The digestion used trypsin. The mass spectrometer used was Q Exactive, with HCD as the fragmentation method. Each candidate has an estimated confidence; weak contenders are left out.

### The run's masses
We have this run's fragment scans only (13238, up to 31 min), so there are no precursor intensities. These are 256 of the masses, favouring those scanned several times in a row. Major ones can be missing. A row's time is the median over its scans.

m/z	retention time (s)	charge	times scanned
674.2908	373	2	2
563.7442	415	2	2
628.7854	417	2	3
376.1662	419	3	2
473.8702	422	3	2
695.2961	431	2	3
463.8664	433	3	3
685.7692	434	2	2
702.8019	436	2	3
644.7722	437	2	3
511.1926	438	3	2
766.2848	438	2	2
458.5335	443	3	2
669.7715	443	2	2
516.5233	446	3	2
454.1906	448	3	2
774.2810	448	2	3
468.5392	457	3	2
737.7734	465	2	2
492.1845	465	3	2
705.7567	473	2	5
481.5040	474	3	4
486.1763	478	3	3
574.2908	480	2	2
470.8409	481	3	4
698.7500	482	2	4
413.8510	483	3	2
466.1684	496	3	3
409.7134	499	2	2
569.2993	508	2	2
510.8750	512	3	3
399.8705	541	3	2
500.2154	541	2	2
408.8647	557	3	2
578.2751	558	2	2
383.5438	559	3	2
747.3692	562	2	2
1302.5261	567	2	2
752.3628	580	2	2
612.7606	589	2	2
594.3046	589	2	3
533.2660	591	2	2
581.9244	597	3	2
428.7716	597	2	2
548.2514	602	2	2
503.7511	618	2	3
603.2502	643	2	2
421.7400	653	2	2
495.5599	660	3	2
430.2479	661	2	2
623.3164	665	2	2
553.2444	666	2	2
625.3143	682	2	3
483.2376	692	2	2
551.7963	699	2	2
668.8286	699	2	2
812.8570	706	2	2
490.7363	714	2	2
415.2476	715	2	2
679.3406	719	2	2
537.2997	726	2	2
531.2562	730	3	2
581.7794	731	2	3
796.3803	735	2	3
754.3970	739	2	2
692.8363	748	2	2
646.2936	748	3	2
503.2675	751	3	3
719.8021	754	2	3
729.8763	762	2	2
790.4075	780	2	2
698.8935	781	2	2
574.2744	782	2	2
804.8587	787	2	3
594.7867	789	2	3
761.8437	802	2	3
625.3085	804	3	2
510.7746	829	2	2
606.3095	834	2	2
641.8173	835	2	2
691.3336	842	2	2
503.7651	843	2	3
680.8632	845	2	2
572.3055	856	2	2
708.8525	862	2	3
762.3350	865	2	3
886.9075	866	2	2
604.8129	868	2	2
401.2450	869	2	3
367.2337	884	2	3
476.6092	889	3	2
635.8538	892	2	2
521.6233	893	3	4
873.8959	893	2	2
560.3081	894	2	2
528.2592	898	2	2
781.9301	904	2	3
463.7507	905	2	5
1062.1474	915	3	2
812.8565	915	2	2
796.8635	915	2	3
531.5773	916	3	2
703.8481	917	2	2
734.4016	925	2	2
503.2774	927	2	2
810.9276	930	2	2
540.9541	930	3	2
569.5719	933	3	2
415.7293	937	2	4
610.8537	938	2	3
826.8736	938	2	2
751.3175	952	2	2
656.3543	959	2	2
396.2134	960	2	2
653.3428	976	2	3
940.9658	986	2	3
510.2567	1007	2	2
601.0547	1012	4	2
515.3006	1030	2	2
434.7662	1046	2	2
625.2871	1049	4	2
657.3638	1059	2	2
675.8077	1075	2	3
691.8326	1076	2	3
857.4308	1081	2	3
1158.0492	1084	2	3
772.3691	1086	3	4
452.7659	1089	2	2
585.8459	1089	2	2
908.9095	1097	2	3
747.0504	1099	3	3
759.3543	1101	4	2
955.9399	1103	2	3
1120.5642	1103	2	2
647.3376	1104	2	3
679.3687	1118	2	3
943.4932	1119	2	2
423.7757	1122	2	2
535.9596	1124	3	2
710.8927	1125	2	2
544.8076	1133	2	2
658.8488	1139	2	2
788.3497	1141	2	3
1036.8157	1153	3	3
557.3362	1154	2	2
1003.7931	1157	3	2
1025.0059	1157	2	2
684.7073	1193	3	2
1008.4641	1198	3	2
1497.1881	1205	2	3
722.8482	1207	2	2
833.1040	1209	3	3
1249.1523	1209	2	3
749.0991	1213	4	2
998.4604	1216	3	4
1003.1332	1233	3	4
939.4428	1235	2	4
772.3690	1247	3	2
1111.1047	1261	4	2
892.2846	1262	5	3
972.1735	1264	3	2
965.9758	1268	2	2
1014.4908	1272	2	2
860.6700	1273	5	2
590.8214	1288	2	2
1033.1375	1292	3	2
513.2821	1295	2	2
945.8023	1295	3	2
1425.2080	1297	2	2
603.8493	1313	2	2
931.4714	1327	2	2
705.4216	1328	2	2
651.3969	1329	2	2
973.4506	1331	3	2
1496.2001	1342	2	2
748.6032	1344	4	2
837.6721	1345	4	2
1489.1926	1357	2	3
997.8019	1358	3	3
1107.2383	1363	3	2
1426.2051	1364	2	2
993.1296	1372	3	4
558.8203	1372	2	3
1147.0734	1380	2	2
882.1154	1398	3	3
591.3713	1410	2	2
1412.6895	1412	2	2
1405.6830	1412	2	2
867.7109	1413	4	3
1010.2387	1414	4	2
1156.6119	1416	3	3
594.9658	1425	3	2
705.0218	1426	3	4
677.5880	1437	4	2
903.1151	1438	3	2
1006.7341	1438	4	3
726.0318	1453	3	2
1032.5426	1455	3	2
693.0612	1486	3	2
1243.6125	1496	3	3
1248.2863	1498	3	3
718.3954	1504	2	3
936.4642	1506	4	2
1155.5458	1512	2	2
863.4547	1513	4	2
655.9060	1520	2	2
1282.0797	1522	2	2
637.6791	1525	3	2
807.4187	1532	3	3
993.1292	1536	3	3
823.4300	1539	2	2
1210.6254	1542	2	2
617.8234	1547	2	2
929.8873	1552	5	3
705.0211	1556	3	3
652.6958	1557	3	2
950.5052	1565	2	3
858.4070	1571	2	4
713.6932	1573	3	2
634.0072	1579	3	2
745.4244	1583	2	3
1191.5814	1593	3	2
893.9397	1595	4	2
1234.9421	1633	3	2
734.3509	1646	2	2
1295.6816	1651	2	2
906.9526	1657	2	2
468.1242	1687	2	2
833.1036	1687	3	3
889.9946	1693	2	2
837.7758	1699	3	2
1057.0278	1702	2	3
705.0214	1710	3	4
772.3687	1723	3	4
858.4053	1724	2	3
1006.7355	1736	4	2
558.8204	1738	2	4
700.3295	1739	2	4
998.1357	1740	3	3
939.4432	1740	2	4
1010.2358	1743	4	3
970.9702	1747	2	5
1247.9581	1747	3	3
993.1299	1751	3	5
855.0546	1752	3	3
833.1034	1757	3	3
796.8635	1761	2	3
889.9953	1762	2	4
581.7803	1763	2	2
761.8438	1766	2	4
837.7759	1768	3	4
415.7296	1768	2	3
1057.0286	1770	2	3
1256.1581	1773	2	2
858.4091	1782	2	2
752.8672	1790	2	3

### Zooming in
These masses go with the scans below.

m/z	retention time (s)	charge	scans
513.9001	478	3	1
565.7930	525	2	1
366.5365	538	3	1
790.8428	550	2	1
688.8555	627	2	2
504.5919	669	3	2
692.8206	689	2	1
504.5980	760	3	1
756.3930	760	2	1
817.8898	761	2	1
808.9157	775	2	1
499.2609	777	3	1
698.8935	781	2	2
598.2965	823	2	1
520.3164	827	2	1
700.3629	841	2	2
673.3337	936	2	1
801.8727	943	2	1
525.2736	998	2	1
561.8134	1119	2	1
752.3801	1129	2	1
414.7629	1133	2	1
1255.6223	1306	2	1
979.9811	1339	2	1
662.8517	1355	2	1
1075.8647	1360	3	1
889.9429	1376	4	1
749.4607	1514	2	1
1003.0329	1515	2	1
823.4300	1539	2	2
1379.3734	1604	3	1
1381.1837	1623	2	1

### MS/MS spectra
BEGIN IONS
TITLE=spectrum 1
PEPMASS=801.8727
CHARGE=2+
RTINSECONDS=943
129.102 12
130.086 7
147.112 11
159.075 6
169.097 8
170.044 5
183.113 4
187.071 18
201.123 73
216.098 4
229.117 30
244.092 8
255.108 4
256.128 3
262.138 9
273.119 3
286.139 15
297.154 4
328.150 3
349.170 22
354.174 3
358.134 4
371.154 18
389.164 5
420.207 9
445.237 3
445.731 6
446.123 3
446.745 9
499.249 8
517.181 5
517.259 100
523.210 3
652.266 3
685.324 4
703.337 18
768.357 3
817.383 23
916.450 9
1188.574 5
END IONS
Fragment assignments: 147.112 -> y1 +K, 262.138 -> y2 +D, 349.170 -> y3 +S, 420.207 -> y4 +A, 517.259 -> y5 +P, 703.337 -> y6 +W, 817.383 -> y7 +N, 916.450 -> y8 +V, 229.117 -> b2 +DL, 286.139 -> b3 +G, 129.102 -> y1-H2O, 130.086 -> y1-NH3, 499.249 -> y5-H2O, 685.324 -> y6-H2O, 201.123 -> a2, 159.075 -> internal AS, 169.097 -> internal PA, 187.071 -> internal GE, 216.098 -> internal NT, 244.092 -> internal GEG, 255.108 -> internal GNT-H2O, 256.128 -> internal PAS, 273.119 -> internal GNT, 358.134 -> internal GEGN, 371.154 -> internal PASD
Possible sequences:
#1 DLGEGNTVNWPASDK, confident

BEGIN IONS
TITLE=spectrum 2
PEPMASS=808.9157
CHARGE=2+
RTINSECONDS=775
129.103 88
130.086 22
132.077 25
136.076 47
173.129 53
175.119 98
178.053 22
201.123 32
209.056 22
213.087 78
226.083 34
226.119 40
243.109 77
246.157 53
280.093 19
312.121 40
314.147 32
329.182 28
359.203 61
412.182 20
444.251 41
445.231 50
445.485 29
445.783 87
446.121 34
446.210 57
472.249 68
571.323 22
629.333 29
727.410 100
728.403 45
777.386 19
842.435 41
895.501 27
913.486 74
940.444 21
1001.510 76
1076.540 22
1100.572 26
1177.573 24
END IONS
Fragment assignments: 175.119 -> y1 +R, 359.203 -> y3 +PS, 629.333 -> y6 +AAQ, 728.403 -> y7 +V, 1001.510 -> y10 +GTD, 1100.572 -> y11 +V, 201.123 -> b2 +SL, 329.182 -> b3 +Q, 173.129 -> a2
Possible sequences:
#1 SLQSTVGTDVAAQPSR, confident

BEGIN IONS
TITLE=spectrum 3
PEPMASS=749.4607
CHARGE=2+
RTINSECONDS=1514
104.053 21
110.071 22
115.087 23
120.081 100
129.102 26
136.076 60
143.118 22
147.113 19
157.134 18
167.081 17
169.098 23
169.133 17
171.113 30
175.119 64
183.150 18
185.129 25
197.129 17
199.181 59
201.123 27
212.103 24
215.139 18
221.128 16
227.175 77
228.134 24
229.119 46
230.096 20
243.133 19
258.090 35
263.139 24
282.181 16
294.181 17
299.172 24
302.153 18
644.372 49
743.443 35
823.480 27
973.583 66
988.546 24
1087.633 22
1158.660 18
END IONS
Fragment assignments: 175.119 -> y1 +R, 973.583 -> y9, 1087.633 -> y10 +N, 1158.660 -> y11 +A, 227.175 -> b2 +IL, 199.181 -> a2, 282.181 -> internal PAL, 299.172 -> internal LAN, 136.076 -> immonium Y
Possible sequences:
#1 ILLANPALIALYGR, fairly confident

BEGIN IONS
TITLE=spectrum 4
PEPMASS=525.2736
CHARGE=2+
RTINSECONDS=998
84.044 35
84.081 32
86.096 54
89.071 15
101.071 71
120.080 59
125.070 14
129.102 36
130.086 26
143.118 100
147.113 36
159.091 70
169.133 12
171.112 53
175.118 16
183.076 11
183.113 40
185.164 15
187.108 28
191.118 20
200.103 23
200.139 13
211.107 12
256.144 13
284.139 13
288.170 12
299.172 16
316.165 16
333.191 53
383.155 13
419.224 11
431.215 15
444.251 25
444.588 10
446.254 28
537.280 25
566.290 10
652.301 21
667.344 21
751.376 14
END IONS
Fragment assignments: 147.113 -> y1 +K, 333.191 -> y2 +W, 537.280 -> y4 +GF, 652.301 -> y5 +D, 751.376 -> y6 +V, 171.112 -> b2 +VA, 299.172 -> b3 +Q, 129.102 -> y1-H2O, 130.086 -> y1-NH3, 316.165 -> y2-NH3, 431.215 -> y7-H2O++, 143.118 -> a2, 200.103 -> internal AQ, 84.044 -> immonium Q-NH3, 84.081 -> immonium K-NH3, 101.071 -> immonium Q, 120.080 -> immonium F, 159.091 -> immonium W
Possible sequences:
#1 VAQVDGFWK, confident

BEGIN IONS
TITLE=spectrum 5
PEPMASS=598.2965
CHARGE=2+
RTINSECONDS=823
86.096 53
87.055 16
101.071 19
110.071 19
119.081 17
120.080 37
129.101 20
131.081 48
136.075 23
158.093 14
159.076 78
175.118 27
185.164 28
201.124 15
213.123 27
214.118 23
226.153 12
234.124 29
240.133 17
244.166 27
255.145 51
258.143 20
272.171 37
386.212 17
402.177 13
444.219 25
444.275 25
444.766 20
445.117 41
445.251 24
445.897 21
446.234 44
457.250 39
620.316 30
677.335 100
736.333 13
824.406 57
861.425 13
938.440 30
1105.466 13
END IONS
Fragment assignments: 175.118 -> y1 +R, 272.171 -> y2 +P, 386.212 -> y3 +N, 457.250 -> y4 +A, 620.316 -> y5 +Y, 677.335 -> y6 +G, 824.406 -> y7 +F, 938.440 -> y8 +N, 159.076 -> b2 +SA, 258.143 -> b3 +V, 158.093 -> y1-NH3, 255.145 -> y2-NH3, 240.133 -> b3-H2O, 131.081 -> a2, 214.118 -> internal VN, 87.055 -> immonium N, 120.080 -> immonium F, 136.075 -> immonium Y
Possible sequences:
#1 SAVNFGYANPR, confident

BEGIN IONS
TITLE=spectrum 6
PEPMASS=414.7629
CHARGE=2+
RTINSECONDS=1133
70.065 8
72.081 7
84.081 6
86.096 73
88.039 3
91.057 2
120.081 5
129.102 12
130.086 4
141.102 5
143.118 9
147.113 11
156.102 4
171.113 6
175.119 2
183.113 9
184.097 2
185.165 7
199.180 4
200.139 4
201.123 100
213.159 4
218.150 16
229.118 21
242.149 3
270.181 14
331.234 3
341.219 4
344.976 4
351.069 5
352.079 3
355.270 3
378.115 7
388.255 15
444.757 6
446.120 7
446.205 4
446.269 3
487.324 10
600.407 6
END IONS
Fragment assignments: 147.113 -> y1 +K, 218.150 -> y2 +A, 331.234 -> y3 +L, 388.255 -> y4 +G, 487.324 -> y5 +V, 600.407 -> y6 +L, 229.118 -> b2 +DL, 129.102 -> y1-H2O, 130.086 -> y1-NH3, 200.139 -> y2-H2O, 88.039 -> a1, 201.123 -> a2, 143.118 -> internal GL-CO, 171.113 -> internal GL, 185.165 -> internal LV-CO, 213.159 -> internal LV, 242.149 -> internal GLA, 270.181 -> internal LVG, 341.219 -> internal VGLA, 72.081 -> immonium V, 84.081 -> immonium K-NH3, 86.096 -> immonium L/I
Possible sequences:
#1 DLLVGLAK, confident

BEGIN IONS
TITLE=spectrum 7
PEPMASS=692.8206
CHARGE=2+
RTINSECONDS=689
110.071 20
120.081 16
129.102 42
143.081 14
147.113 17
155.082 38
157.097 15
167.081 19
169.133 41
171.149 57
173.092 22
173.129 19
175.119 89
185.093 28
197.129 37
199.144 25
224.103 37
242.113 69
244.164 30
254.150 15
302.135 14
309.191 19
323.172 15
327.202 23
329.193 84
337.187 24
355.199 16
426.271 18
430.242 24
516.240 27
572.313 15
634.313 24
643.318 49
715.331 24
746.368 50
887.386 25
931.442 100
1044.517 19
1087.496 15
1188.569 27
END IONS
Fragment assignments: 175.119 -> y1 +R, 516.240 -> y4 +PED, 715.331 -> y6 +AQ, 887.386 -> y8 +GD, 1087.496 -> y10 +SL, 173.092 -> a2
Possible sequences:
#1 AEPSLGDAQPEDR, fairly confident

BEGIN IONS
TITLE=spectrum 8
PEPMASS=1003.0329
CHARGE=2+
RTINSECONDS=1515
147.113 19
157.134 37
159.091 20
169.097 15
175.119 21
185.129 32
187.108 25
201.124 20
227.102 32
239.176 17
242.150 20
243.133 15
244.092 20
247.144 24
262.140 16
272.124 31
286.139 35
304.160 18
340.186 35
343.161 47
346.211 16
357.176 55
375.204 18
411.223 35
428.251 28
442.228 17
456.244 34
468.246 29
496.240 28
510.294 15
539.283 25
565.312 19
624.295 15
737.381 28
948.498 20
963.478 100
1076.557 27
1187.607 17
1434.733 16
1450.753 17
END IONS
Fragment assignments: 147.113 -> y1 +K, 262.140 -> y2 +D, 496.240 -> y4 +AY, 624.295 -> y5 +Q, 737.381 -> y6 +L, 963.478 -> y8 +PE, 1076.557 -> y9 +L, 1450.753 -> y12 +FVQ, 185.129 -> b2 +AL, 242.150 -> b3 +G, 357.176 -> b4 +D, 456.244 -> b5 +V, 157.134 -> a2, 428.251 -> a5, 227.102 -> internal PE, 243.133 -> internal EL, 247.144 -> internal VF, 272.124 -> internal GDV, 286.139 -> internal LGD, 340.186 -> internal LPE, 346.211 -> internal VVF, 375.204 -> internal FVQ, 442.228 -> internal ELQA, 468.246 -> internal QLPE, 539.283 -> internal PELQA
Possible sequences:
#1 ALGDVVFVQLPELQAYDK, confident

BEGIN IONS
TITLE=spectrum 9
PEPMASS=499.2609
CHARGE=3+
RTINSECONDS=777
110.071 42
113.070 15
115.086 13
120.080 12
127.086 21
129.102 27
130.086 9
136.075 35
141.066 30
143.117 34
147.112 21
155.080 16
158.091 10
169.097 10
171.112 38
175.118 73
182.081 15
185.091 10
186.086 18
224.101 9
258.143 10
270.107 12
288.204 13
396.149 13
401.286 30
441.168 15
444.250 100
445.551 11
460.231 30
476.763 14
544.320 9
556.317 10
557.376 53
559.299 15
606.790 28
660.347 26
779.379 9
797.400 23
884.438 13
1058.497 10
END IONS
Fragment assignments: 175.118 -> y1 +R, 460.231 -> y4 +GPM, 559.299 -> y5 +V, 660.347 -> y6 +T, 797.400 -> y7 +H, 884.438 -> y8 +S, 1058.497 -> y10 +SS, 606.790 -> y12++ +GP, 171.112 -> b2 +IG, 158.091 -> y1-NH3, 143.117 -> a2, 258.143 -> internal TVG, 110.071 -> immonium H
Possible sequences:
#1 IGIGPSSSHTVGPMR, confident

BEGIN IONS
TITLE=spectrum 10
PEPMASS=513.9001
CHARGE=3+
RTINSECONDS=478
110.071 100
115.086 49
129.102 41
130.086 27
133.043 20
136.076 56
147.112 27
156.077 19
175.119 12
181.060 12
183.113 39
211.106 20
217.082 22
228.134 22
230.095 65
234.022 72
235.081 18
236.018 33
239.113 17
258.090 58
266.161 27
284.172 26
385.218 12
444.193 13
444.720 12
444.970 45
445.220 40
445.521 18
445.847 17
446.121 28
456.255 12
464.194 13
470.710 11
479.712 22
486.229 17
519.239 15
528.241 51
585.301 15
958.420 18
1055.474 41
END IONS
Fragment assignments: 147.112 -> y1 +K, 284.172 -> y2 +H, 958.420 -> y7, 479.712 -> y7++, 1055.474 -> y8 +P, 528.241 -> y8++, 228.134 -> b2 +IN, 129.102 -> y1-H2O, 130.086 -> y1-NH3, 266.161 -> y2-H2O, 470.710 -> y7-H2O++, 519.239 -> y8-H2O++, 211.106 -> b2-NH3, 110.071 -> immonium H, 133.043 -> immonium C(cam)
Possible sequences:
#1 INPC[Carbamidomethyl]PPC[Carbamidomethyl]KEC[Carbamidomethyl]HK, fairly confident

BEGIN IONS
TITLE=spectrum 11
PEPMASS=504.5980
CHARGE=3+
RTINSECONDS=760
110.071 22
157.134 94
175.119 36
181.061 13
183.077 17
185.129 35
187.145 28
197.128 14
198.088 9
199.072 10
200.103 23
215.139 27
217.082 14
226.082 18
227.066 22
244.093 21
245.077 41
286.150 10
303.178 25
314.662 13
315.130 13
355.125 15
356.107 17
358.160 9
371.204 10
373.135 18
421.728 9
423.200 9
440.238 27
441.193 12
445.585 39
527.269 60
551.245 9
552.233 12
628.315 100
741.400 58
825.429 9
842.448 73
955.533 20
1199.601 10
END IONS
Fragment assignments: 175.119 -> y1 +R, 303.178 -> y2 +Q, 440.238 -> y3 +H, 527.269 -> y4 +S, 628.315 -> y5 +T, 314.662 -> y5++, 741.400 -> y6 +L, 371.204 -> y6++, 842.448 -> y7 +T, 421.728 -> y7++, 955.533 -> y8 +L, 1199.601 -> y10 +DE, 185.129 -> b2 +LA, 286.150 -> y2-NH3, 825.429 -> y7-NH3, 157.134 -> a2, 187.145 -> internal LT-CO, 197.128 -> internal LT-H2O, 200.103 -> internal AQ, 215.139 -> internal LT, 217.082 -> internal DE-CO, 227.066 -> internal DE-H2O, 244.093 -> internal QD, 245.077 -> internal DE, 315.130 -> internal AQD, 355.125 -> internal QDE-H2O, 358.160 -> internal DEL, 373.135 -> internal QDE, 110.071 -> immonium H
Possible sequences:
#1 LAQDELTLTSHQR, confident

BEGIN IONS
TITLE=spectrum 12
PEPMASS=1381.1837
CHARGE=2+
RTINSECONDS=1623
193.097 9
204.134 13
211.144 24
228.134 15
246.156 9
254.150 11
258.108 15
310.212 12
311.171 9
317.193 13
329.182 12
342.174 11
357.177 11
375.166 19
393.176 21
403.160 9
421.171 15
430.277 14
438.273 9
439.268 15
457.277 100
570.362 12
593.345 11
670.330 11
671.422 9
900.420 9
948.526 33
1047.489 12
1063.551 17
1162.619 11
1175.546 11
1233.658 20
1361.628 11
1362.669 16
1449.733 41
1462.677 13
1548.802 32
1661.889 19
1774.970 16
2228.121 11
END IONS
Fragment assignments: 670.330 -> y5, 900.420 -> y7 +TE, 1047.489 -> y8 +F, 1175.546 -> y9 +Q, 1361.628 -> y10 +W, 1462.677 -> y11 +T, 2228.121 -> y18, 258.108 -> b3 +EAG, 421.171 -> b4 +Y, 403.160 -> b4-H2O, 393.176 -> a4
Possible sequences:
#1 EAGYIPLVQSQLTWQFTENFFSR, fairly confident

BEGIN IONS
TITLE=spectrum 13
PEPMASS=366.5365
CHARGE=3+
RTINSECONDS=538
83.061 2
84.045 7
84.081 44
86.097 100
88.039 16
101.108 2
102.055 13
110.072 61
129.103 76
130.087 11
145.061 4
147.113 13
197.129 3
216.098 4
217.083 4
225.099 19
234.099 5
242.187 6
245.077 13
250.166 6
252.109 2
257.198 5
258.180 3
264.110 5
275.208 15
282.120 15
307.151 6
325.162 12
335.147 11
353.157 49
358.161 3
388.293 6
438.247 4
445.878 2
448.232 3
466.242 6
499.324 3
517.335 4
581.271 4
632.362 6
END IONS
Fragment assignments: 147.113 -> y1 +K, 275.208 -> y2 +K, 517.335 -> y4 +LE, 632.362 -> y5 +D, 252.109 -> b2 +HN, 466.242 -> b4 +IT, 581.271 -> b5 +D, 129.103 -> y1-H2O, 130.087 -> y1-NH3, 257.198 -> y2-H2O, 258.180 -> y2-NH3, 499.324 -> y4-H2O, 250.166 -> y4-H2O++, 234.099 -> b2-H2O, 448.232 -> b4-H2O, 438.247 -> a4, 217.083 -> internal TD, 358.161 -> internal DLE, 84.045 -> immonium E-H2O, 84.081 -> immonium K-NH3, 86.097 -> immonium L/I, 88.039 -> immonium D, 101.108 -> immonium K, 102.055 -> immonium E, 110.072 -> immonium H
Possible sequences:
#1 HNITDLEKK, leaning
#2 HNTIDLEKK, doubtful
These differ by one swap of neighbours.

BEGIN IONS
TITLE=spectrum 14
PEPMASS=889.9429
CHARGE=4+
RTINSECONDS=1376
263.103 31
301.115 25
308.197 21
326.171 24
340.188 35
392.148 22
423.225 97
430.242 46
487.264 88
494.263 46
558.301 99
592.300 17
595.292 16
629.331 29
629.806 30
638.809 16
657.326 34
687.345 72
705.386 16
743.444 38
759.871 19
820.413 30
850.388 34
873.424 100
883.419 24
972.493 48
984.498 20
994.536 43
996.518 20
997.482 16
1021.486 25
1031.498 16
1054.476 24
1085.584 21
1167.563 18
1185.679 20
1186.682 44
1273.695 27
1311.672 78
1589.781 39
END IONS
Fragment assignments: 430.242 -> y4, 487.264 -> y5 +G, 558.301 -> y6 +A, 687.345 -> y7 +E, 873.424 -> y8 +W, 972.493 -> y9 +V, 1085.584 -> y10 +I, 1311.672 -> y12 +PE, 984.498 -> y18++, 592.300 -> b5, 705.386 -> b6 +L, 820.413 -> b7 +D, 1021.486 -> b10 +GSG, 595.292 -> b12++ +PA, 638.809 -> b13++ +S, 759.871 -> b15++ +LE, 1589.781 -> b16 +A, 629.806 -> b13-H2O++, 308.197 -> internal PPL, 326.171 -> internal PLD, 340.188 -> internal PEI, 423.225 -> internal PPLD, 494.263 -> internal PPLDA, 657.326 -> internal PPLDAY
Possible sequences:
#1 HAHFVLDGSGPASLEAPPLDAYPEIVWEAGPSAR, fairly confident

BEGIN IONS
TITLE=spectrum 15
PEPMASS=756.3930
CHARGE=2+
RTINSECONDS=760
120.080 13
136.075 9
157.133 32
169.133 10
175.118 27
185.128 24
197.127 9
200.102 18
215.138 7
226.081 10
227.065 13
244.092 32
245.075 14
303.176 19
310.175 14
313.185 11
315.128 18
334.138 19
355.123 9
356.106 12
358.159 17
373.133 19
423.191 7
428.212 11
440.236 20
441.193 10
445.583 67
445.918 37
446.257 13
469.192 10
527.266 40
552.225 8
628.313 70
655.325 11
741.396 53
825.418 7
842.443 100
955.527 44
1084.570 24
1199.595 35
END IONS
The same neutral mass as scan 11, in a different charge state and at about the same time. The peaks in common include scan 11's y2, y3, y4, y5, y6, y7, y8 and y10.
Fragment assignments: 175.118 -> y1 +R, 303.176 -> y2 +Q, 440.236 -> y3 +H, 527.266 -> y4 +S, 628.313 -> y5 +T, 741.396 -> y6 +L, 842.443 -> y7 +T, 955.527 -> y8 +L, 1084.570 -> y9 +E, 1199.595 -> y10 +D, 185.128 -> b2 +LA, 313.185 -> b3 +Q, 428.212 -> b4 +D, 825.418 -> y7-NH3, 655.325 -> y11-H2O++, 157.133 -> a2, 197.127 -> internal LT-H2O, 200.102 -> internal AQ, 215.138 -> internal LT, 227.065 -> internal DE-H2O, 244.092 -> internal QD, 245.075 -> internal DE, 315.128 -> internal AQD, 355.123 -> internal QDE-H2O, 358.159 -> internal DEL, 373.133 -> internal QDE
Possible sequences:
#1 LAQDELTLTSHQR, confident

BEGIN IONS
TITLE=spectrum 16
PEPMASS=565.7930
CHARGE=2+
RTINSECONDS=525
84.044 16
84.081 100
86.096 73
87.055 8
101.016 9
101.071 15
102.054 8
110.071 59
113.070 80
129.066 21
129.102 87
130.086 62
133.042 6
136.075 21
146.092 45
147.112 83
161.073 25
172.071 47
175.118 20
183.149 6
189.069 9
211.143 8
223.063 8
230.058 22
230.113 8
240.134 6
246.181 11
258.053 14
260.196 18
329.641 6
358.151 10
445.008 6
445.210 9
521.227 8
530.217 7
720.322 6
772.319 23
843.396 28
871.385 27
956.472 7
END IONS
Fragment assignments: 147.112 -> y1 +K, 260.196 -> y2 +L, 530.217 -> b4, 329.641 -> b5++ +Q, 358.151 -> b6++ +G, 772.319 -> b7 +G, 871.385 -> b8 +V, 129.102 -> y1-H2O, 130.086 -> y1-NH3, 956.472 -> y9-H2O, 843.396 -> a8, 84.044 -> immonium E-H2O, 84.081 -> immonium K-NH3, 86.096 -> immonium L/I, 101.071 -> immonium Q, 102.054 -> immonium E
Possible sequences:
#1 RDEEQGGVLK, confident

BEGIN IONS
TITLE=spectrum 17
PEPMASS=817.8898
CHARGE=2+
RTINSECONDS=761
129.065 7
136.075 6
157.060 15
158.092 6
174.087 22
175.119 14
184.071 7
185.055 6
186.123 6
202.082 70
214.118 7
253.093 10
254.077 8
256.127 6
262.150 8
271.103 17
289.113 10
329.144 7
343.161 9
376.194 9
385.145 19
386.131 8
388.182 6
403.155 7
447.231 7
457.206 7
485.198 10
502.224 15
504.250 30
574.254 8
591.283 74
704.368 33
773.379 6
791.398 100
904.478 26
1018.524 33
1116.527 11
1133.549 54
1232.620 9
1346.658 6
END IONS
Fragment assignments: 175.119 -> y1 +R, 262.150 -> y2 +S, 376.194 -> y3 +N, 447.231 -> y4 +A, 504.250 -> y5 +G, 591.283 -> y6 +S, 704.368 -> y7 +I, 791.398 -> y8 +S, 904.478 -> y9 +L, 1018.524 -> y10 +N, 1133.549 -> y11 +D, 1232.620 -> y12 +V, 1346.658 -> y13 +N, 202.082 -> b2 +NS, 289.113 -> b3 +S, 403.155 -> b4 +N, 502.224 -> b5 +V, 158.092 -> y1-NH3, 574.254 -> y6-NH3, 1116.527 -> y11-NH3, 184.071 -> b2-H2O, 185.055 -> b2-NH3, 271.103 -> b3-H2O, 385.145 -> b4-H2O, 386.131 -> b4-NH3, 485.198 -> b5-NH3, 174.087 -> a2, 129.065 -> internal GA, 186.123 -> internal NV-CO, 214.118 -> internal NV, 329.144 -> internal NVD, 343.161 -> internal DNL, 388.182 -> internal SSNV
Possible sequences:
#1 NSSNVDNLSISGANSR, confident

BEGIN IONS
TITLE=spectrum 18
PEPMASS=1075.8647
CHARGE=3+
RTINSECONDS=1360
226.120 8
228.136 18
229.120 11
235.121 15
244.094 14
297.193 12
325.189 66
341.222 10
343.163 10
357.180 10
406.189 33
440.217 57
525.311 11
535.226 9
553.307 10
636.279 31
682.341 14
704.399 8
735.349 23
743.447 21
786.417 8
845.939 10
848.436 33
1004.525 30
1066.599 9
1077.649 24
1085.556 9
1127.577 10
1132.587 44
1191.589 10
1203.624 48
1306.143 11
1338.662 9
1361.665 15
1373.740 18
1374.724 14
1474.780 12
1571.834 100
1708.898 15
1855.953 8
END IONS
Fragment assignments: 406.189 -> y3 +GC[Carbamidomethyl]R[Methyl], 636.279 -> y5 +TE, 735.349 -> y6 +V, 848.436 -> y7 +L, 1004.525 -> y9 +GV, 1132.587 -> y11 +GA, 1203.624 -> y12 +A, 1373.740 -> y14 +GI, 1474.780 -> y15 +T, 1571.834 -> y16 +P, 786.417 -> y16++, 1708.898 -> y17 +H, 1855.953 -> y18 +F, 1085.556 -> y20++ +WQ, 228.136 -> b3 +AGV, 325.189 -> b4 +P, 845.939 -> y17-H2O++, 297.193 -> a4, 229.120 -> internal DI, 235.121 -> internal HP, 244.094 -> internal QD, 341.222 -> internal AGVL, 343.163 -> internal VQD, 357.180 -> internal QDI, 440.217 -> internal PVQD, 682.341 -> internal PVQDIE
Possible sequences:
#1 AGVPVQDIEM[Oxidation]WQFHPTGIAGAGVLVTEGC[Carbamidomethyl]R[Methyl], leaning
#2 AGVPVQDIEM[Oxidation]WQFHPTGIAGAGVLVTE[Methyl]GC[Carbamidomethyl]R, doubtful
The peaks do not settle the modification site.

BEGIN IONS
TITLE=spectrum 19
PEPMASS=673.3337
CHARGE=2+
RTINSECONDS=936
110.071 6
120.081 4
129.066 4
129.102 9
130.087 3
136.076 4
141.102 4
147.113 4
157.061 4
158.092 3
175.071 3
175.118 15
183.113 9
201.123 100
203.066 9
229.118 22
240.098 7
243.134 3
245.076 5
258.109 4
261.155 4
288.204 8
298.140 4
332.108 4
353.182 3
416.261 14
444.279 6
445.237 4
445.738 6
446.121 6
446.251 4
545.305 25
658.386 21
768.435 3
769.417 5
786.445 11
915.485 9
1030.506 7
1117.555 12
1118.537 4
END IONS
Fragment assignments: 175.118 -> y1 +R, 288.204 -> y2 +L, 416.261 -> y3 +Q, 545.305 -> y4 +E, 658.386 -> y5 +I, 786.445 -> y6 +Q, 915.485 -> y7 +E, 1030.506 -> y8 +D, 1117.555 -> y9 +S, 229.118 -> b2 +DL, 158.092 -> y1-NH3, 768.435 -> y6-H2O, 769.417 -> y6-NH3, 298.140 -> b3-H2O, 201.123 -> a2, 175.071 -> internal SD-CO, 203.066 -> internal SD, 240.098 -> internal EQ-H2O, 243.134 -> internal IE, 245.076 -> internal DE, 258.109 -> internal EQ, 332.108 -> internal SDE
Possible sequences:
#1 DLSDEQIEQLR, confident

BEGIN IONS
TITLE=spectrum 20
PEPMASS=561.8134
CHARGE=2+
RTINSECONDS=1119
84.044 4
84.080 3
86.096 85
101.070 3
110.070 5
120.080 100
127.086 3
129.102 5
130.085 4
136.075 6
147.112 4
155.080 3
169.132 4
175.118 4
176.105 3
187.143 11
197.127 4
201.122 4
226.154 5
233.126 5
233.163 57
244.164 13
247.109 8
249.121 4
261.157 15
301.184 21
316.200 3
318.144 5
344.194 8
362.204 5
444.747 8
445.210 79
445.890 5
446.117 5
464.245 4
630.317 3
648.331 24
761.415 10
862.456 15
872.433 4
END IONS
Fragment assignments: 147.112 -> y1 +K, 244.164 -> y2 +P, 301.184 -> y3 +G, 464.245 -> y4 +Y, 648.331 -> y6 +SP, 761.415 -> y7 +I, 862.456 -> y8 +T, 261.157 -> b2 +LF, 362.204 -> b3 +T, 129.102 -> y1-H2O, 130.085 -> y1-NH3, 226.154 -> y2-H2O, 630.317 -> y6-H2O, 344.194 -> b3-H2O, 233.163 -> a2, 127.086 -> internal GP-CO, 155.080 -> internal GP, 201.122 -> internal IS, 249.121 -> internal FT, 318.144 -> internal PYG, 84.080 -> immonium K-NH3, 86.096 -> immonium L/I, 120.080 -> immonium F, 136.075 -> immonium Y
Possible sequences:
#1 LFTISPYGPK, confident

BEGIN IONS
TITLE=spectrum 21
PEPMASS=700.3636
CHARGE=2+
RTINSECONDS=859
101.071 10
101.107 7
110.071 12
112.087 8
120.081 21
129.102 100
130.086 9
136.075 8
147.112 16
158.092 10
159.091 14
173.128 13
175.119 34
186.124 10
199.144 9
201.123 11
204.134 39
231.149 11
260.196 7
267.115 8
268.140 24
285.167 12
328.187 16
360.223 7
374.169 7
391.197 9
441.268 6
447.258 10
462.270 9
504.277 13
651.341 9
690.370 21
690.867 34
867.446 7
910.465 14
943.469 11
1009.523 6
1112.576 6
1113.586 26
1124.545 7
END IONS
Fragment assignments: 147.112 -> y1 +K, 204.134 -> y2 +G, 360.223 -> y4 +GV, 447.258 -> y5 +S, 504.277 -> y6 +G, 651.341 -> y7 +F, 910.465 -> y10 +GTT, 1009.523 -> y11 +V, 1124.545 -> y12 +D, 391.197 -> b3 +KFD, 129.102 -> y1-H2O, 130.086 -> y1-NH3, 186.124 -> y2-H2O, 374.169 -> b3-NH3, 101.107 -> a1, 120.081 -> immonium F
Possible sequences:
#1 KFDVGTTFGSGVGK, confident

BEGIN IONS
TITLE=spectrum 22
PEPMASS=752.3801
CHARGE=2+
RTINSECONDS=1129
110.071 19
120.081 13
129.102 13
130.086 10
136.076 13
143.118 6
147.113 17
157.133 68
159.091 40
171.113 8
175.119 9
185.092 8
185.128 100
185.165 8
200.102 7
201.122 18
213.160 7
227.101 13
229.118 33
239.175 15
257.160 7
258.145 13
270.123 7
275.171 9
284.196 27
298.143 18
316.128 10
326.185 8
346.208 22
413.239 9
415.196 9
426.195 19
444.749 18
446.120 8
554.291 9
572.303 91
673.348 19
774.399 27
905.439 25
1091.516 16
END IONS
Fragment assignments: 147.113 -> y1 +K, 275.171 -> y2 +Q, 346.208 -> y3 +A, 572.303 -> y5 +PE, 673.348 -> y6 +T, 774.399 -> y7 +T, 905.439 -> y8 +M, 1091.516 -> y9 +W, 185.128 -> b2 +AL, 284.196 -> b3 +V, 413.239 -> b4 +E, 129.102 -> y1-H2O, 130.086 -> y1-NH3, 257.160 -> y2-H2O, 258.145 -> y2-NH3, 554.291 -> y5-H2O, 157.133 -> a2, 185.165 -> internal LV-CO, 200.102 -> internal AQ, 201.122 -> internal VE-CO, 213.160 -> internal LV, 227.101 -> internal PE, 229.118 -> internal VE, 316.128 -> internal EW, 415.196 -> internal VEW, 426.195 -> internal PEAQ, 159.091 -> immonium W
Possible sequences:
#1 ALVEWMTTPEAQK, confident

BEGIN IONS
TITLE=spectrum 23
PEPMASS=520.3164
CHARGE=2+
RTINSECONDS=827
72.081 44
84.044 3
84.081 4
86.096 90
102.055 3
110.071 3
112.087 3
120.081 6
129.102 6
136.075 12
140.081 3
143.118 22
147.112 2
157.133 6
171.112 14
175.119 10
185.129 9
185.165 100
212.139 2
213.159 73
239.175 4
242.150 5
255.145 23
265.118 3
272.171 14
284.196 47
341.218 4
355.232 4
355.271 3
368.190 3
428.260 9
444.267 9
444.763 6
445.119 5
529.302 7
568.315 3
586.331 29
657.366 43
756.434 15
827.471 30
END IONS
Fragment assignments: 175.119 -> y1 +R, 272.171 -> y2 +P, 428.260 -> y4 +GV, 586.331 -> y6 +GT, 657.366 -> y7 +A, 756.434 -> y8 +V, 827.471 -> y9 +A, 213.159 -> b2 +VI, 284.196 -> b3 +A, 255.145 -> y2-NH3, 568.315 -> y6-H2O, 185.165 -> a2, 143.118 -> internal AV-CO, 157.133 -> internal IA-CO, 171.112 -> internal AV, 185.129 -> internal IA, 242.150 -> internal AVA, 355.232 -> internal IAVA, 72.081 -> immonium V, 86.096 -> immonium L/I, 112.087 -> immonium R-NH3
Possible sequences:
#1 VIAVAGTGVPR, confident

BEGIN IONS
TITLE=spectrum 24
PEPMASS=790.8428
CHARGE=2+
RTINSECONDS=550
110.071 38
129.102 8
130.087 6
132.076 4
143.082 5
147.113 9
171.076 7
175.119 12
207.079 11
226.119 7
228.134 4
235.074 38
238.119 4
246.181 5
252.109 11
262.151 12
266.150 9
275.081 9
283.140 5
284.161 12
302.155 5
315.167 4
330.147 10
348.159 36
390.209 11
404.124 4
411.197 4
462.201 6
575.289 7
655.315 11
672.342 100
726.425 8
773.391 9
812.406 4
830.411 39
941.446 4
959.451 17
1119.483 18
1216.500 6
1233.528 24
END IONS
Fragment assignments: 175.119 -> y1 +R, 262.151 -> y2 +S, 390.209 -> y3 +Q, 575.289 -> y5 +GQ, 672.342 -> y6 +P, 773.391 -> y7 +T, 830.411 -> y8 +G, 959.451 -> y9 +E, 1119.483 -> y10 +C[Carbamidomethyl], 1233.528 -> y11 +N, 235.074 -> b2 +M[Oxidation]S, 348.159 -> b3 +I, 462.201 -> b4 +N, 655.315 -> y6-NH3, 812.406 -> y8-H2O, 941.446 -> y9-H2O, 1216.500 -> y11-NH3, 171.076 -> b2-CH4SO, 284.161 -> b3-CH4SO, 330.147 -> b3-H2O, 207.079 -> a2, 228.134 -> internal IN, 275.081 -> internal NC[Carbamidomethyl], 283.140 -> internal PGQ, 315.167 -> internal SIN, 404.124 -> internal NC[Carbamidomethyl]E, 411.197 -> internal PGQQ
Possible sequences:
#1 M[Oxidation]SINC[Carbamidomethyl]EGTPGQQSR, confident

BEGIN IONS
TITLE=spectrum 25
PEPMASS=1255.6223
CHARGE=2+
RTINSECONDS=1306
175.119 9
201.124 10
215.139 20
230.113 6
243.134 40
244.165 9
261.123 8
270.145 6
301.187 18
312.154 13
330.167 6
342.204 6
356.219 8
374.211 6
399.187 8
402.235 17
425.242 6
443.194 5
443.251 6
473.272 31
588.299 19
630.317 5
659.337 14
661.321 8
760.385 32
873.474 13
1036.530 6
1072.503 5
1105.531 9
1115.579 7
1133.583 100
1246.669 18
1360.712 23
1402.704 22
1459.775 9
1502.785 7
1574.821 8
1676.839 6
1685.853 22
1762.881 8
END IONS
Fragment assignments: 244.165 -> y2 +PK, 301.187 -> y3 +G, 402.235 -> y4 +T, 473.272 -> y5 +A, 588.299 -> y6 +D, 659.337 -> y7 +A, 760.385 -> y8 +T, 873.474 -> y9 +I, 1036.530 -> y10 +Y, 1133.583 -> y11 +P, 1246.669 -> y12 +L, 1360.712 -> y13 +N, 1459.775 -> y14 +V, 1574.821 -> y15 +D, 1762.881 -> y17 +ST, 243.134 -> b2 +IE, 356.219 -> b3 +L, 443.251 -> b4 +S, 1115.579 -> y11-H2O, 425.242 -> b4-H2O, 215.139 -> a2, 201.124 -> internal LS, 230.113 -> internal ATG, 261.123 -> internal PY, 312.154 -> internal ELS-H2O, 330.167 -> internal ELS, 661.321 -> internal PYITAD
Possible sequences:
#1 IELSSSMSTDVNLPYITADATGPK, confident

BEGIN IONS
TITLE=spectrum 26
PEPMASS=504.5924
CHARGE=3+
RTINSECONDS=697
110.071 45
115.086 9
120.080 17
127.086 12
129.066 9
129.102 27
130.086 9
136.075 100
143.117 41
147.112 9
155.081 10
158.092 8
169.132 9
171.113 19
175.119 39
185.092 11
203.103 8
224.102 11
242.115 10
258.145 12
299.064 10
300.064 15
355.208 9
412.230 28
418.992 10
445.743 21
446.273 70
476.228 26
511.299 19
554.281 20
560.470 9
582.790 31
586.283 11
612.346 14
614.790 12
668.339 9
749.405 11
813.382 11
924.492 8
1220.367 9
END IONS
Against scan 9, this peptide measures about 15.99 Da heavier. Shared peaks include scan 9's b2 and y1. Moved by the same mass, divided by the ion's charge: that scan's y4 to 476.228, y12++ to 614.790.
Fragment assignments: 175.119 -> y1 +R, 476.228 -> y4 +GPM[Oxidation], 586.283 -> y11++, 614.790 -> y12++ +G, 171.113 -> b2 +IG, 158.092 -> y1-NH3, 355.208 -> y3-CH4SO, 412.230 -> y4-CH4SO, 511.299 -> y5-CH4SO, 612.346 -> y6-CH4SO, 749.405 -> y7-CH4SO, 554.281 -> y11-CH4SO++, 582.790 -> y12-CH4SO++, 143.117 -> a2, 224.102 -> internal GPS-H2O, 242.115 -> internal GPS, 258.145 -> internal TVG, 110.071 -> immonium H
Possible sequences:
#1 IGIGPSSSHTVGPM[Oxidation]R, fairly confident

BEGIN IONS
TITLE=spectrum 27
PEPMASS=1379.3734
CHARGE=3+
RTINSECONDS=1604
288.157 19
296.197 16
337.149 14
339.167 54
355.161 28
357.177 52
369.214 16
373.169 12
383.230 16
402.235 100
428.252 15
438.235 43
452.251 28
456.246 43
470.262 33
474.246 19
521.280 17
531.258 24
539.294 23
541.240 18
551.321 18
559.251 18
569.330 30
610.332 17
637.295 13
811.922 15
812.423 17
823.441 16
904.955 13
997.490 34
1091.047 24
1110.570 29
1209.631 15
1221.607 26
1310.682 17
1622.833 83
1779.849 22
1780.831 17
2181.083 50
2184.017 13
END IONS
Fragment assignments: 402.235 -> y4, 539.294 -> y5 +H, 610.332 -> y6 +A, 823.441 -> y8 +NV, 997.490 -> y9 +C[Propionamide], 1110.570 -> y10 +I, 1209.631 -> y11 +V, 1310.682 -> y12 +T, 1622.833 -> y15 +PSQ, 811.922 -> y15++, 904.955 -> y16++ +W, 2181.083 -> y20, 1091.047 -> y20++, 288.157 -> b3 +TVS, 521.280 -> y5-H2O, 357.177 -> b4-H2O, 456.246 -> b5-H2O, 569.330 -> b6-H2O, 373.169 -> internal PSST, 428.252 -> internal SVLQ, 559.251 -> internal PSSTW, 812.423 -> y15++ isotope
Possible sequences:
#1 TVSSVLQSGFYSLSSLVTVPSSTWPSQTVIC[Propionamide]NVAHPASK, tentative

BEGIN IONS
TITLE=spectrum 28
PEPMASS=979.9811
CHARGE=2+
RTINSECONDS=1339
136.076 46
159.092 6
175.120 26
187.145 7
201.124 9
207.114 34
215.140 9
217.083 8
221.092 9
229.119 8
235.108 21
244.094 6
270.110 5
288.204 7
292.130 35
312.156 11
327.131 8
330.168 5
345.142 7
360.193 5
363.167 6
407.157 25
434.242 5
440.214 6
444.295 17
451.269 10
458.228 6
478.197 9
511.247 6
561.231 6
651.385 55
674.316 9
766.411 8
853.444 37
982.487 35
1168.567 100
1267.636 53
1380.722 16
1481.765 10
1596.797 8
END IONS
Fragment assignments: 175.120 -> y1 +R, 288.204 -> y2 +L, 451.269 -> y3 +Y, 651.385 -> y5 +SL, 766.411 -> y6 +D, 853.444 -> y7 +S, 982.487 -> y8 +E, 1168.567 -> y9 +W, 1267.636 -> y10 +V, 1380.722 -> y11 +L, 1481.765 -> y12 +T, 1596.797 -> y13 +D, 235.108 -> b2 +AY, 292.130 -> b3 +G, 363.167 -> b4 +A, 478.197 -> b5 +D, 434.242 -> y3-NH3, 561.231 -> b6-H2O, 674.316 -> b7-H2O, 207.114 -> a2, 187.145 -> internal TL-CO, 201.124 -> internal SL, 215.140 -> internal TL, 217.083 -> internal DT, 221.092 -> internal YG, 244.094 -> internal GAD, 312.156 -> internal DTL-H2O, 330.168 -> internal DTL, 345.142 -> internal GADT, 407.157 -> internal YGAD, 136.076 -> immonium Y, 159.092 -> immonium W
Possible sequences:
#1 AYGADTLVWESDSLYLR, confident

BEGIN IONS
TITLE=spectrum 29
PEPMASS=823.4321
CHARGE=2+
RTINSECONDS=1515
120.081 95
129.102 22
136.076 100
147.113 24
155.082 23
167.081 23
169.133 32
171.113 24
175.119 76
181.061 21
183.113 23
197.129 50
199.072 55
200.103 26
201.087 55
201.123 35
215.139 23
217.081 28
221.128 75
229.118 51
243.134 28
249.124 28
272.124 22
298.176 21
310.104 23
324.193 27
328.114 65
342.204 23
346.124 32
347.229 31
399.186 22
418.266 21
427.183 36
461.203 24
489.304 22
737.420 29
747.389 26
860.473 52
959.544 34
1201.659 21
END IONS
Fragment assignments: 147.113 -> y1 +K, 347.229 -> y3 +SL, 418.266 -> y4 +A, 489.304 -> y5 +A, 747.389 -> y7 +EE, 860.473 -> y8 +I, 959.544 -> y9 +V, 1201.659 -> y11 +EL, 217.081 -> b2 +ES, 346.124 -> b3 +E, 129.102 -> y1-H2O, 199.072 -> b2-H2O, 328.114 -> b3-H2O, 427.183 -> b4-H2O, 272.124 -> internal EAA, 324.193 -> internal VEL-H2O, 342.204 -> internal VEL
Possible sequences:
#1 ESEVELVIEEAASLK, confident

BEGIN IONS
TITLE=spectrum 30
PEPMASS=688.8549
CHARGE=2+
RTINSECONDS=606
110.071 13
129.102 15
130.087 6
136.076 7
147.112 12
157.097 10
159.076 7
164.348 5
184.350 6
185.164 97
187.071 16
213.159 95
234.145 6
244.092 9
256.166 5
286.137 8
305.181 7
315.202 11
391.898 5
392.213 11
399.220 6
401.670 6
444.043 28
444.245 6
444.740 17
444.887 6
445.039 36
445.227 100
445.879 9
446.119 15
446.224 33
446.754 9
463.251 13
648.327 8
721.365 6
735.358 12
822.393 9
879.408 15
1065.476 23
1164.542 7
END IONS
Fragment assignments: 147.112 -> y1 +K, 234.145 -> y2 +S, 305.181 -> y3 +A, 392.213 -> y4 +S, 463.251 -> y5 +A, 648.327 -> y7 +GQ, 735.358 -> y8 +S, 822.393 -> y9 +S, 879.408 -> y10 +G, 1065.476 -> y12 +GE, 1164.542 -> y13 +V, 213.159 -> b2 +VL, 129.102 -> y1-H2O, 130.087 -> y1-NH3, 446.224 -> y5-NH3, 185.164 -> a2, 157.097 -> internal VG, 159.076 -> internal AS, 187.071 -> internal GE, 244.092 -> internal GEG, 286.137 -> internal VGE, 399.220 -> internal LVGE
Possible sequences:
#1 VLVGEGSSGQASASK, confident

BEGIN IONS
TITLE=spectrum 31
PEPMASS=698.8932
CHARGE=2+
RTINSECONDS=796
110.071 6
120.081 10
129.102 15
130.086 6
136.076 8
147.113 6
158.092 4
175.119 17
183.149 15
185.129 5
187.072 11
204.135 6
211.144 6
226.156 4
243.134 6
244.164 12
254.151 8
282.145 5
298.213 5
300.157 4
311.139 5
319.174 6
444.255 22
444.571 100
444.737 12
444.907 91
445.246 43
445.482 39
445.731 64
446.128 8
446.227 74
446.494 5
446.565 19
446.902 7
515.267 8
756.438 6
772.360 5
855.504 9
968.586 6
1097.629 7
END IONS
Fragment assignments: 147.113 -> y1 +K, 244.164 -> y2 +P, 756.438 -> y7, 855.504 -> y8 +V, 968.586 -> y9 +I, 1097.629 -> y10 +E, 187.072 -> b2 +EG, 300.157 -> b3 +I, 129.102 -> y1-H2O, 130.086 -> y1-NH3, 226.156 -> y2-H2O, 282.145 -> b3-H2O
Possible sequences:
#1 EGIEIVTRPGTPK, fairly confident

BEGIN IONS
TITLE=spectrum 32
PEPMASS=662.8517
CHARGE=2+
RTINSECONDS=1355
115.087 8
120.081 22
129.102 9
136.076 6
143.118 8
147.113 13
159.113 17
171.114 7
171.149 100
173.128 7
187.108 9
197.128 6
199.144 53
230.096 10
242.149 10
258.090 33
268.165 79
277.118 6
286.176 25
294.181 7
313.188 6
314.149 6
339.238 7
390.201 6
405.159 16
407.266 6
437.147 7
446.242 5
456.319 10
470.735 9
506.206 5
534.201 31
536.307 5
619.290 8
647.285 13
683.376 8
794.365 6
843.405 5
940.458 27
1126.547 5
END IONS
Fragment assignments: 147.113 -> y1 +K, 294.181 -> y2 +F, 407.266 -> y3 +L, 536.307 -> y4 +E, 683.376 -> y5 +F, 843.405 -> y6 +C[Carbamidomethyl], 940.458 -> y7 +P, 470.735 -> y7++, 199.144 -> b2 +VV, 286.176 -> b3 +S, 129.102 -> y1-H2O, 268.165 -> b3-H2O, 171.149 -> a2, 159.113 -> internal VS-CO, 187.108 -> internal VS, 197.128 -> internal VP, 230.096 -> internal PC[Carbamidomethyl]-CO, 258.090 -> internal PC[Carbamidomethyl], 277.118 -> internal FE, 390.201 -> internal FEL, 405.159 -> internal PC[Carbamidomethyl]F, 437.147 -> internal C[Carbamidomethyl]FE, 534.201 -> internal PC[Carbamidomethyl]FE, 647.285 -> internal PC[Carbamidomethyl]FEL, 120.081 -> immonium F
Possible sequences:
#1 VVSVPC[Carbamidomethyl]FELFK, confident

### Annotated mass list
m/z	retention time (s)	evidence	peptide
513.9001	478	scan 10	INPC[Carbamidomethyl]PPC[Carbamidomethyl]KEC[Carbamidomethyl]HK
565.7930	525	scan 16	RDEEQGGVLK
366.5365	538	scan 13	HNITDLEKK (uncertain)
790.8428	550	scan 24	M[Oxidation]SINC[Carbamidomethyl]EGTPGQQSR
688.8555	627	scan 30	VLVGEGSSGQASASK
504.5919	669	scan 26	IGIGPSSSHTVGPM[Oxidation]R
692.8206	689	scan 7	AEPSLGDAQPEDR
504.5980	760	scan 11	LAQDELTLTSHQR
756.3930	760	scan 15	LAQDELTLTSHQR
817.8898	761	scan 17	NSSNVDNLSISGANSR
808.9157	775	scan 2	SLQSTVGTDVAAQPSR
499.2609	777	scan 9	IGIGPSSSHTVGPMR
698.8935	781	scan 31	EGIEIVTRPGTPK
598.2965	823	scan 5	SAVNFGYANPR
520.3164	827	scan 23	VIAVAGTGVPR
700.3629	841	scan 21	KFDVGTTFGSGVGK
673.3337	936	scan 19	DLSDEQIEQLR
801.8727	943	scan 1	DLGEGNTVNWPASDK
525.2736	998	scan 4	VAQVDGFWK
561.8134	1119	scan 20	LFTISPYGPK
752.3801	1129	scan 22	ALVEWMTTPEAQK
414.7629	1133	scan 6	DLLVGLAK
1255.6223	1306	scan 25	IELSSSMSTDVNLPYITADATGPK
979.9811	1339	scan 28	AYGADTLVWESDSLYLR
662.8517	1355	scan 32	VVSVPC[Carbamidomethyl]FELFK
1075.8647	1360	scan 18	AGVPVQDIEM[Oxidation]WQFHPTGIAGAGVLVTEGC[Carbamidomethyl]R[Methyl] (site uncertain)
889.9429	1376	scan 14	HAHFVLDGSGPASLEAPPLDAYPEIVWEAGPSAR
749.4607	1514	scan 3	ILLANPALIALYGR
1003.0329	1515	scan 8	ALGDVVFVQLPELQAYDK
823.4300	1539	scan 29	ESEVELVIEEAASLK
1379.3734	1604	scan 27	TVSSVLQSGFYSLSSLVTVPSSTWPSQTVIC[Propionamide]NVAHPASK (only a guess)
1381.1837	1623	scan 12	EAGYIPLVQSQLTWQFTENFFSR